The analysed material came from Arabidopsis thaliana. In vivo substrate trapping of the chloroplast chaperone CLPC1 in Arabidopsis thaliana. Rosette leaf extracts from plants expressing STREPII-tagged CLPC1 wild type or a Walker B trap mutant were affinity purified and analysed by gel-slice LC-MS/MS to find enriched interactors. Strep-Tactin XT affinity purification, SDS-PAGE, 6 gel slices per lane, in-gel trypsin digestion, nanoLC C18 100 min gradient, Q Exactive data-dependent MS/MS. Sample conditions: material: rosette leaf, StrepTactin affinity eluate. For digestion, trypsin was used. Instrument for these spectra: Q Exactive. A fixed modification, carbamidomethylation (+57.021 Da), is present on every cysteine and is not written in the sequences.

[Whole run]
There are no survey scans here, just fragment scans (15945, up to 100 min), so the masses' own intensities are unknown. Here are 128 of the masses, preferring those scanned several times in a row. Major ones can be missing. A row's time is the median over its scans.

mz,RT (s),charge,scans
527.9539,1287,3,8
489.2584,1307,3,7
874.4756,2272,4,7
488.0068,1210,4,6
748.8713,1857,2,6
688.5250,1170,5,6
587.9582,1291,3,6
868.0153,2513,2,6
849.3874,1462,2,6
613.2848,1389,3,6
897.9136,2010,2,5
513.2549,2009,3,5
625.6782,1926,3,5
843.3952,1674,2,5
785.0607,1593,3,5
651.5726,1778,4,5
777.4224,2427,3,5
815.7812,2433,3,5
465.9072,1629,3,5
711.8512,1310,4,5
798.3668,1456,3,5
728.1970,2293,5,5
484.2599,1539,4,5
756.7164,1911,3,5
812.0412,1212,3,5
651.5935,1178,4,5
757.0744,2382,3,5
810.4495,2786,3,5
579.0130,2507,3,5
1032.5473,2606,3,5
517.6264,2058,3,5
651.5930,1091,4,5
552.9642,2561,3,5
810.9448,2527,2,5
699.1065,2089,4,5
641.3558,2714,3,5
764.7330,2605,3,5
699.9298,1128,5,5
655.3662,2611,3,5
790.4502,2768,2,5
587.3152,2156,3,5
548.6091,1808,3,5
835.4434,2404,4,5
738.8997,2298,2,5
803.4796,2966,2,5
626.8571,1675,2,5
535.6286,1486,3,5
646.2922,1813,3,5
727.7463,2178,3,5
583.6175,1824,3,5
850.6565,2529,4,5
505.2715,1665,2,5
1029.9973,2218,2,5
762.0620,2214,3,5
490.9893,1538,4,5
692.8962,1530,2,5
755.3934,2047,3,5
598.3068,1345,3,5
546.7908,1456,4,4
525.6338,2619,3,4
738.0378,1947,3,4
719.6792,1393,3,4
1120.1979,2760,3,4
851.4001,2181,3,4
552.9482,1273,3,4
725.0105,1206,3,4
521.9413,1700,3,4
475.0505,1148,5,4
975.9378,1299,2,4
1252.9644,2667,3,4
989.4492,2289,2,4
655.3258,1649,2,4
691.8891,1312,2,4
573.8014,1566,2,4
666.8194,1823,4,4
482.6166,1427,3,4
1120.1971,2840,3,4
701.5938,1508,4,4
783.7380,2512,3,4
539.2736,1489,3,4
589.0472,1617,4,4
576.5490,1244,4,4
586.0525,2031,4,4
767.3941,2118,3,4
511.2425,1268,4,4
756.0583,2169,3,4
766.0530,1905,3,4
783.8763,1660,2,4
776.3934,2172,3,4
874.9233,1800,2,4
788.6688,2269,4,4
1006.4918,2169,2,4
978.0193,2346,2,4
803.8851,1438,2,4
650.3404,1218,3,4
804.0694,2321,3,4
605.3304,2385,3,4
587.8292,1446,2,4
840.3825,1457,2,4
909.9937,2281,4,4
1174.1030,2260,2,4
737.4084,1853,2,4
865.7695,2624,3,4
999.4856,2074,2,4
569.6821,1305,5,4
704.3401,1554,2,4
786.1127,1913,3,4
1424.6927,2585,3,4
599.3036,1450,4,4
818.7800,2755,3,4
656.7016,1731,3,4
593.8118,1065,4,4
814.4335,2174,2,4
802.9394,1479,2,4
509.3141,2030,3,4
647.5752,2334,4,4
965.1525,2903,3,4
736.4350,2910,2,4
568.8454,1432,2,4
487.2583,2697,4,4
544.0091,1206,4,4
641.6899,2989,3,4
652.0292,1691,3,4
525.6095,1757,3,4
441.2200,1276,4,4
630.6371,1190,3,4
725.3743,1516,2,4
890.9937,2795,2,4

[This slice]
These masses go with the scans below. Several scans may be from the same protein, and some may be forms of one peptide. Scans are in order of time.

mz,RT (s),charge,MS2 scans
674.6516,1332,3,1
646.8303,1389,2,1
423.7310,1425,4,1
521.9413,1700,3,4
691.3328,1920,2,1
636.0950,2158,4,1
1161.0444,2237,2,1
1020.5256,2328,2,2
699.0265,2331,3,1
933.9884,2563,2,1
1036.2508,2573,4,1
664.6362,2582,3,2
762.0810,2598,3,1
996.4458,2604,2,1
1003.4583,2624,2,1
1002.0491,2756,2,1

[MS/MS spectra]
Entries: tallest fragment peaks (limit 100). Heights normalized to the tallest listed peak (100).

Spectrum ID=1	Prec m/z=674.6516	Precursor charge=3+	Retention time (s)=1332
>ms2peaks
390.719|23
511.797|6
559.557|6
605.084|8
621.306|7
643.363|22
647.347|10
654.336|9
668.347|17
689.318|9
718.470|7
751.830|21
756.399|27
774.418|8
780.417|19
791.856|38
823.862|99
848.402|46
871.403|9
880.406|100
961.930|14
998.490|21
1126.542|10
Fragment ions: 654.336 -> y6, 621.306 -> y12 2+, 751.830 -> y14 2+ +CT, 823.862 -> y16 2+ +GS, 880.406 -> y17 2+ +I, 961.930 -> y18 2+ +Y, 848.402 -> y17-CH4SO 2+, 871.403 -> y17-H2O 2+
Sequences that fit:
- VYIGSCTGGKTEDFM[Oxidation]AAAK | probable, 90%
Source protein: 3-isopropylmalate dehydratase large subunit, chloroplastic (IIL1, Q94AR8)

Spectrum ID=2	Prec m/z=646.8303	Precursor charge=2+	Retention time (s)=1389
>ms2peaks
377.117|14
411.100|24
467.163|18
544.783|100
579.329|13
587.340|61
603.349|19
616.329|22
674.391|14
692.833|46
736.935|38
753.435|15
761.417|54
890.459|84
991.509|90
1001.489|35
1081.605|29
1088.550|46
Fragment ions: 603.349 -> y5, 674.391 -> y6 +A, 761.417 -> y7 +S, 890.459 -> y8 +E, 991.509 -> y9 +T, 1088.550 -> y10 +P, 544.783 -> y10 2+
Sequences that fit:
- GFPTESATQNLK | secure, 99%
Source protein: Fructokinase-like 1, chloroplastic (FLN1, Q9M394)

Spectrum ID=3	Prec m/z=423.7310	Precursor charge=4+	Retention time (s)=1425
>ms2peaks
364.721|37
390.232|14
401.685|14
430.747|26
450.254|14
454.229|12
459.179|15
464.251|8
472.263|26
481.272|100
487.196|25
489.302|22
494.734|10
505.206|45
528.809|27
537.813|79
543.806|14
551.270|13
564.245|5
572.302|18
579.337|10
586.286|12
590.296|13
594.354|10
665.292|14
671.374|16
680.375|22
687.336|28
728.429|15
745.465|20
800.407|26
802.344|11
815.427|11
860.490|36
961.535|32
Fragment ions: 390.232 -> y3 +DKK, 489.302 -> y4 +V, 745.465 -> y6 +QK, 860.490 -> y7 +D, 430.747 -> y7 2+, 961.535 -> y8 +T, 481.272 -> y8 2+, 537.813 -> y9 2+ +L, 594.354 -> y10 2+ +I, 680.375 -> y12 2+ +GD, 505.206 -> b6, 728.429 -> y6-NH3, 364.721 -> y6-NH3 2+, 472.263 -> y8-H2O 2+, 528.809 -> y9-H2O 2+, 671.374 -> y12-H2O 2+, 487.196 -> b6-H2O
Sequences that fit:
- AGGFGDILTDQKVDKK | secure, 99%
Source protein: 6-phosphogluconate dehydrogenase, decarboxylating 2 (PGD2, Q9FWA3)

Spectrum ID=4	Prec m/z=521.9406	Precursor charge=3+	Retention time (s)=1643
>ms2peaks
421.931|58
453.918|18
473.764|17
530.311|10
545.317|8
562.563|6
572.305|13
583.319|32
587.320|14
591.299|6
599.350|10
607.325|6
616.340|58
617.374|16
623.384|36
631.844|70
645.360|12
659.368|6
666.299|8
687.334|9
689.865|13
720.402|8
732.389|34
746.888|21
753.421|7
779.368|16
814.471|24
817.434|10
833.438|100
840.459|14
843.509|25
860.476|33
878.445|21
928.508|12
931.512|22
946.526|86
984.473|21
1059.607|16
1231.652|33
Relative to scan 3, this peptide measures about 128.09 Da lighter. Moved by the same mass, divided by the ion's charge: scan 3's y7 to 732.389 (y6 here), y8 to 833.438 (y7 here), y9 2+ to 473.764 (y8 2+ here), y10 2+ to 530.311 (y9 2+ here).
Fragment ions: 732.389 -> y6, 833.438 -> y7 +T, 946.526 -> y8 +L, 473.764 -> y8 2+, 1059.607 -> y9 +I, 530.311 -> y9 2+, 1231.652 -> y11 +GD, 689.865 -> y12 2+ +F, 746.888 -> y14 2+ +GG, 599.350 -> y5-H2O, 928.508 -> y8-H2O, 607.325 -> y11-H2O 2+
Sequences that fit:
- AGGFGDILTDQKVDK | secure, 99%
Source protein: 6-phosphogluconate dehydrogenase, decarboxylating 2 (PGD2, Q9FWA3)

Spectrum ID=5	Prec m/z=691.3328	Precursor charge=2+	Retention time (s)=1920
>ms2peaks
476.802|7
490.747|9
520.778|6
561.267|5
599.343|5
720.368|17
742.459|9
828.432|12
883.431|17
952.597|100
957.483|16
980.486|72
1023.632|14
Fragment ions: 720.368 -> y7, 883.431 -> y8 +Y, 980.486 -> y9 +P, 490.747 -> y9 2+, 561.267 -> int(PYGSGV)
Sequences that fit:
- TNWPYGSGVWSK | probable, 90%
Source protein: Threonine synthase 2, chloroplastic (TS2, Q9SSP5)

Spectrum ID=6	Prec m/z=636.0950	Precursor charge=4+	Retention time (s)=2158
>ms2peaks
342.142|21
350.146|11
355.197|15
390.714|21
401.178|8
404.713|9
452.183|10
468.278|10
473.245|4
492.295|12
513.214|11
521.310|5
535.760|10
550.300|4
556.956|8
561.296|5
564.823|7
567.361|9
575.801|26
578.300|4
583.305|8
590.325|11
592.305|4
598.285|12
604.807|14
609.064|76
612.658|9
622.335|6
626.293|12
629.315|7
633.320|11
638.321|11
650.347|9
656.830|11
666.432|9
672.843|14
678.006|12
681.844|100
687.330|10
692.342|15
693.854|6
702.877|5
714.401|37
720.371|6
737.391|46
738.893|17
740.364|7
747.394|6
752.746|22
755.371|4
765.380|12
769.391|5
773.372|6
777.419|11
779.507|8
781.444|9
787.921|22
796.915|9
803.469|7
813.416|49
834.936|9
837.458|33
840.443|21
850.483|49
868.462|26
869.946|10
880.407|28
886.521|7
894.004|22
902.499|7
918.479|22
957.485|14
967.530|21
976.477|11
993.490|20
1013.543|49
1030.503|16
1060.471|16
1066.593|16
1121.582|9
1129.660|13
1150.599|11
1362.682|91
Fragment ions: 590.325 -> y5, 737.391 -> y6 +F, 850.483 -> y7 +I, 1013.543 -> y8 +Y, 1150.599 -> y9 +H, 575.801 -> y9 2+, 633.320 -> y10 2+ +D, 1362.682 -> y11 +P, 681.844 -> y11 2+, 787.921 -> y13 2+ +VI, 837.458 -> y14 2+ +V, 894.004 -> y15 2+ +I, 714.401 -> y18 3+ +PEK, 752.746 -> y19 3+ +D, 401.178 -> b3 +VWD, 755.371 -> b6 +PEK, 868.462 -> b7 +I, 967.530 -> b8 +V, 1066.593 -> b9 +V, 720.371 -> y6-NH3, 672.843 -> y11-H2O 2+, 350.146 -> int(PDH), 355.197 -> int(PEK), 626.293 -> int(PDHYI)
Sequences that fit:
- VWDPEKIVVIPDHYIFTADKR | secure, 99%
Source protein: 3-isopropylmalate dehydratase large subunit, chloroplastic (IIL1, Q94AR8)

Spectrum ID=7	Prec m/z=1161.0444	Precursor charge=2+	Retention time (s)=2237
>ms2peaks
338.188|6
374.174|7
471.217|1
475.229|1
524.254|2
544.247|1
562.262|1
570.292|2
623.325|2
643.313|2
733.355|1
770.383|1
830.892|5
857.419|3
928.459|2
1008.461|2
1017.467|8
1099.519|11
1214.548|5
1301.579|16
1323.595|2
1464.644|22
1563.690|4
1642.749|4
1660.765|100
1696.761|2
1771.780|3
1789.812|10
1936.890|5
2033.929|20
Fragment ions: 338.188 -> y2 +YR, 524.254 -> y4 +AD, 623.325 -> y5 +V, 770.383 -> y6 +F, 857.419 -> y7 +S, 928.459 -> y8 +A, 1099.519 -> y10 +GN, 1214.548 -> y11 +D, 1301.579 -> y12 +S, 1563.690 -> y14 +VY, 1660.765 -> y15 +P, 830.892 -> y15 2+, 1789.812 -> y16 +E, 1936.890 -> y17 +F, 2033.929 -> y18 +P, 1017.467 -> y18 2+, 1464.644 -> b14, 1642.749 -> y15-H2O, 1771.780 -> y16-H2O, 1008.461 -> y18-H2O 2+, 643.313 -> b6-H2O, 374.174 -> int(PFE), 570.292 -> int(PFEPV), 733.355 -> int(PFEPVY)
Sequences that fit:
- TSVPFEPVYSDGNASFVADYR | secure, 99%
Source protein: 3-isopropylmalate dehydratase large subunit, chloroplastic (IIL1, Q94AR8)

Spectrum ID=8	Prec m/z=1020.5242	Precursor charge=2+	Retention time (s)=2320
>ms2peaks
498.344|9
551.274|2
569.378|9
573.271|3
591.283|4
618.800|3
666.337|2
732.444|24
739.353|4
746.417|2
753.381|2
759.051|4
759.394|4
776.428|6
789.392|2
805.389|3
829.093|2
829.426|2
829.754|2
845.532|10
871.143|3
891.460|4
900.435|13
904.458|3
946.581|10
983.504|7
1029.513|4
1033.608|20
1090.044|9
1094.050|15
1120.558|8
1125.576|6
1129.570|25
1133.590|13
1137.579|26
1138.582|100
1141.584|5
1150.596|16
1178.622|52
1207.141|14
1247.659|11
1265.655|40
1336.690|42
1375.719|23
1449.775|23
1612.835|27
Fragment ions: 746.417 -> y8, 1178.622 -> y12, 1265.655 -> y13 +S, 1336.690 -> y14 +A, 1449.775 -> y15 +L, 1612.835 -> y16 +Y, 591.283 -> b5, 573.271 -> b5-H2O
Sequences that fit:
- EGQIYLASPYTAAASALTGR | probable, 90%
Source protein: 3-isopropylmalate dehydratase large subunit, chloroplastic (IIL1, Q94AR8)

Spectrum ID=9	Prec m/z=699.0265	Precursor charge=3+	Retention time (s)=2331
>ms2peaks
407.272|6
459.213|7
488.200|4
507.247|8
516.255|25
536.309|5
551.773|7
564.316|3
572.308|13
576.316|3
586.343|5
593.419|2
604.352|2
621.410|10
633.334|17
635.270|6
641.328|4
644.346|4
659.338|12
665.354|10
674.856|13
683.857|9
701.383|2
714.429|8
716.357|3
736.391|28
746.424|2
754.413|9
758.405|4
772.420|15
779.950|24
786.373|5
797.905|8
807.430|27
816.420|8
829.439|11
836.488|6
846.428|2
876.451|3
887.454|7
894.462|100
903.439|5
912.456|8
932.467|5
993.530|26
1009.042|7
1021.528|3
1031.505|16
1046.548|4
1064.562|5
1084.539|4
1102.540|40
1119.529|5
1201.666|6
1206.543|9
Fragment ions: 407.272 -> y3 +FIK, 536.309 -> y4 +E, 665.354 -> y5 +E, 736.391 -> y6 +A, 807.430 -> y7 +A, 894.462 -> y8 +S, 993.530 -> y9 +V, 1064.562 -> y10 +A, 459.213 -> b5, 572.308 -> b6 +I, 659.338 -> b7 +S, 772.420 -> b8 +I, 829.439 -> b9 +G, 1031.505 -> b11 +SD, 516.255 -> b11 2+, 1102.540 -> b12 +A, 551.773 -> b12 2+, 876.451 -> y8-H2O, 1046.548 -> y10-H2O, 641.328 -> b7-H2O, 754.413 -> b8-H2O, 507.247 -> b11-H2O 2+, 1084.539 -> b12-H2O
Sequences that fit:
- SGADKISIGSDAVSAAEEFIK | secure, 99%
Source protein: Imidazole glycerol phosphate synthase hisHF, chloroplastic (HISN4, Q9SZ30)

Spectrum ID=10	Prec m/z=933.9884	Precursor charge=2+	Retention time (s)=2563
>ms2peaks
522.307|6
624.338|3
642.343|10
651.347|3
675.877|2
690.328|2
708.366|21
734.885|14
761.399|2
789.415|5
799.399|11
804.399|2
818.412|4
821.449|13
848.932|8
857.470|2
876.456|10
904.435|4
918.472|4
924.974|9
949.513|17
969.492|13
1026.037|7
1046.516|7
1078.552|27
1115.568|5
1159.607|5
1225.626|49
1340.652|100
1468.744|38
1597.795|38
Fragment ions: 522.307 -> y4, 651.347 -> y5 +E, 708.366 -> y6 +G, 821.449 -> y7 +I, 949.513 -> y8 +Q, 1078.552 -> y9 +E, 1225.626 -> y10 +F, 1340.652 -> y11 +D, 1468.744 -> y12 +K, 734.885 -> y12 2+, 1597.795 -> y13 +E, 799.399 -> y13 2+, 848.932 -> y14 2+ +V, 642.343 -> b6, 789.415 -> b7 +F, 918.472 -> b8 +E, 1046.516 -> b9 +Q, 1159.607 -> b10 +I, 624.338 -> b6-H2O, 924.974 -> parent-H2O 2+
Sequences that fit:
- GLVEKDFEQIGEFLSR | secure, 99%
Source protein: Serine hydroxymethyltransferase 4 (SHM4, O23254)

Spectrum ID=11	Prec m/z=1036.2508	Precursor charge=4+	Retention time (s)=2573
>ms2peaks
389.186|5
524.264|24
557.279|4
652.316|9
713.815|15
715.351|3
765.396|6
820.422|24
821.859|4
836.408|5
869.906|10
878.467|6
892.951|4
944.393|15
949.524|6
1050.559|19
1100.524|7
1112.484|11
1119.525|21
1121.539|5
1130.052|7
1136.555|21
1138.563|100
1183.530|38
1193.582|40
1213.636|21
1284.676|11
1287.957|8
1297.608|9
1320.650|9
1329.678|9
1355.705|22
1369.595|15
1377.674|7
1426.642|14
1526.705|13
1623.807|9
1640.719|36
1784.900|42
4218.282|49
Fragment ions: 524.264 -> y4, 652.316 -> y5 +Q, 765.396 -> y6 +L, 949.524 -> y8 +AL, 1050.559 -> y9 +T, 1213.636 -> y10 +Y, 1284.676 -> y11 +A, 1355.705 -> y12 +A, 1784.900 -> y16, 892.951 -> y16 2+, 1138.563 -> y21 2+, 944.393 -> b8, 1112.484 -> b10 +PA, 1183.530 -> b11 +A, 1369.595 -> b12 +W, 1426.642 -> b13 +G, 713.815 -> b13 2+, 869.906 -> b16 2+ +VNV, 1130.052 -> y21-NH3 2+, 1193.582 -> y22-H2O 2+
Sequences that fit:
- ALEAFHCDPAAWGVNVQPYSGSPANFAAYTALLQPHDR | probable, 90%
Source protein: Serine hydroxymethyltransferase 4 (SHM4, O23254)

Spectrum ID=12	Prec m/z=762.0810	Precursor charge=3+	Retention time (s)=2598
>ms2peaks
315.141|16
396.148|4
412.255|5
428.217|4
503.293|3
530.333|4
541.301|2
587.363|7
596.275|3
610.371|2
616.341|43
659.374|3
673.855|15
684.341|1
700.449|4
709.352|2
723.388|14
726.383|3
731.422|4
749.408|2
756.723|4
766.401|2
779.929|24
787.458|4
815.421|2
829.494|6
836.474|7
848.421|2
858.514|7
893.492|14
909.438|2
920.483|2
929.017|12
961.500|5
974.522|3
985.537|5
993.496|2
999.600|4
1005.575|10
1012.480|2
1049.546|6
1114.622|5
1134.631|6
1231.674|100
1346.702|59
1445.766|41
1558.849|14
Fragment ions: 530.333 -> y4, 659.374 -> y5 +E, 787.458 -> y6 +K, 858.514 -> y7 +A, 1005.575 -> y8 +F, 503.293 -> y8 2+, 1134.631 -> y9 +E, 1231.674 -> y10 +P, 616.341 -> y10 2+, 1346.702 -> y11 +D, 673.855 -> y11 2+, 1445.766 -> y12 +V, 723.388 -> y12 2+, 1558.849 -> y13 +L, 779.929 -> y13 2+, 836.474 -> y14 2+ +L, 893.492 -> y15 2+ +N, 929.017 -> y16 2+ +A, 428.217 -> b4, 726.383 -> b7 +ANL, 920.483 -> y16-NH3 2+, 596.275 -> b6-NH3, 709.352 -> b7-NH3, 412.255 -> int(LANL)
Sequences that fit:
- NAELANLLVDPEFAKEIIER | secure, 99%
Source protein: 6-phosphogluconate dehydrogenase, decarboxylating 2 (PGD2, Q9FWA3)

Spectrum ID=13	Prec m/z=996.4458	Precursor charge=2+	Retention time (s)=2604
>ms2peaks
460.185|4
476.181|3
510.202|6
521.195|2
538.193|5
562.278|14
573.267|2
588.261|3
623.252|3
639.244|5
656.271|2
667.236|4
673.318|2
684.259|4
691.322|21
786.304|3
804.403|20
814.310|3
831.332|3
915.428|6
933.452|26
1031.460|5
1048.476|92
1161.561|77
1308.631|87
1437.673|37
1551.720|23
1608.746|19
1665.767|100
Fragment ions: 562.278 -> y4, 691.322 -> y5 +E, 804.403 -> y6 +I, 933.452 -> y7 +E, 1048.476 -> y8 +D, 1161.561 -> y9 +I, 1308.631 -> y10 +F, 1437.673 -> y11 +E, 1551.720 -> y12 +N, 1608.746 -> y13 +G, 1665.767 -> y14 +G, 684.259 -> b6, 831.332 -> b7 +F, 673.318 -> y5-H2O, 915.428 -> y7-H2O, 1031.460 -> y8-NH3, 538.193 -> b5-NH3, 667.236 -> b6-NH3, 814.310 -> b7-NH3, 656.271 -> a6
Sequences that fit:
- YYGGNEFIDEIENLCR | secure, 99%
Source protein: Serine hydroxymethyltransferase 4 (SHM4, O23254)

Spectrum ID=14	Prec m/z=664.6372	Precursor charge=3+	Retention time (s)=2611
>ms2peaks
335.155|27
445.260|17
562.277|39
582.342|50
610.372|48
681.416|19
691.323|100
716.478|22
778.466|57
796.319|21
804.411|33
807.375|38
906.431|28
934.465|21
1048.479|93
The same neutral mass as scan 13, at another charge and at about the same time. The peaks in common include that scan's y4, y5, y6 and y8.
Fragment ions: 335.155 -> y2 +CR, 562.277 -> y4 +NL, 691.323 -> y5 +E, 804.411 -> y6 +I, 1048.479 -> y8 +DE
Sequences that fit:
- YYGGNEFIDEIENLCR | probable, 90%
Source protein: Serine hydroxymethyltransferase 4 (SHM4, O23254)

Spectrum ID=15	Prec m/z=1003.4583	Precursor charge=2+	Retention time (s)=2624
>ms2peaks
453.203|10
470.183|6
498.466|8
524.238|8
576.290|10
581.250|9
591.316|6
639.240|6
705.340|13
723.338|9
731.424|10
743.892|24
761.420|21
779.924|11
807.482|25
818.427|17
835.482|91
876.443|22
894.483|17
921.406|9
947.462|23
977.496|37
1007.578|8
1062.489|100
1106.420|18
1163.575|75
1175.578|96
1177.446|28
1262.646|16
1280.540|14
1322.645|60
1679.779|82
Against scan 14, this peptide measures about 14.01 Da heavier. Shifted by that mass: scan 14's y4 to 576.290, y5 to 705.340, y6 to 818.427, y8 to 1062.489.
Fragment ions: 576.290 -> y4, 705.340 -> y5 +E, 818.427 -> y6 +I, 947.462 -> y7 +E, 1062.489 -> y8 +D, 1175.578 -> y9 +I, 1322.645 -> y10 +F, 1679.779 -> y14
Sequences that fit:
- YYGGNEFIDEIENLCR[Methyl] | uncertain, 60%
- YYGGNEFIDEIE[Methyl]NLCR | outside chance, 25%
These differ only in where the modification sits.
Source protein: Serine hydroxymethyltransferase 4 (SHM4, O23254)

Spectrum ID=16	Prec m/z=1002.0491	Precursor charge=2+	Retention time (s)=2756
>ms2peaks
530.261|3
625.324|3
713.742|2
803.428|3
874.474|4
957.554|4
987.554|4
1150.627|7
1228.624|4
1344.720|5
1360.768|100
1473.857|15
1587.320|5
Fragment ions: 803.428 -> y7, 874.474 -> y8 +A, 987.554 -> y9 +L, 1150.627 -> y10 +Y, 1360.768 -> y12 +PI, 1473.857 -> y13 +L, 625.324 -> b6-H2O
Sequences that fit:
- EVTAELPIYLANSLNSLR | probable, 90%
Source protein: Threonine synthase 2, chloroplastic (TS2, Q9SSP5)

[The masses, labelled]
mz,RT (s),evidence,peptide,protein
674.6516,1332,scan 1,VYIGSCTGGKTEDFM[Oxidation]AAAK,IIL1
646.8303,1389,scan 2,GFPTESATQNLK,FLN1
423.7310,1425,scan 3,AGGFGDILTDQKVDKK,PGD2
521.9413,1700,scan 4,AGGFGDILTDQKVDK,PGD2
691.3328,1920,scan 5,TNWPYGSGVWSK,TS2
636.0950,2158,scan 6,VWDPEKIVVIPDHYIFTADKR,IIL1
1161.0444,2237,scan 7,TSVPFEPVYSDGNASFVADYR,IIL1
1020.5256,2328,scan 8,EGQIYLASPYTAAASALTGR,IIL1
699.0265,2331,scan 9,SGADKISIGSDAVSAAEEFIK,HISN4
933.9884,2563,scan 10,GLVEKDFEQIGEFLSR,SHM4
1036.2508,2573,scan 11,ALEAFHCDPAAWGVNVQPYSGSPANFAAYTALLQPHDR,SHM4
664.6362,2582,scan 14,YYGGNEFIDEIENLCR,SHM4
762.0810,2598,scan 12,NAELANLLVDPEFAKEIIER,PGD2
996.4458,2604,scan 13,YYGGNEFIDEIENLCR,SHM4
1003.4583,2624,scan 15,YYGGNEFIDEIENLCR[Methyl] (site uncertain),SHM4
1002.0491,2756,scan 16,EVTAELPIYLANSLNSLR,TS2

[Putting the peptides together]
- Scans 1, 6, 7 and 8: 4 peptides of 3-isopropylmalate dehydratase large subunit, chloroplastic (IIL1, Q94AR8). These scans cover residues 120-140, 318-338, 371-389 and 481-500 of its 509 residues.
- Scans 3, 4 and 12: 3 peptides of 6-phosphogluconate dehydrogenase, decarboxylating 2 (PGD2, Q9FWA3). These scans cover residues 311-326 and 392-411 of its 486 residues.
- Scans 5 and 16: 2 peptides of Threonine synthase 2, chloroplastic (TS2, Q9SSP5). These scans cover residues 130-141 and 281-298 of its 516 residues.
- Scans 10, 11, 13, 14 and 15: 3 peptides of Serine hydroxymethyltransferase 4 (SHM4, O23254). These scans cover residues 68-83, 86-123 and 399-414 of its 471 residues.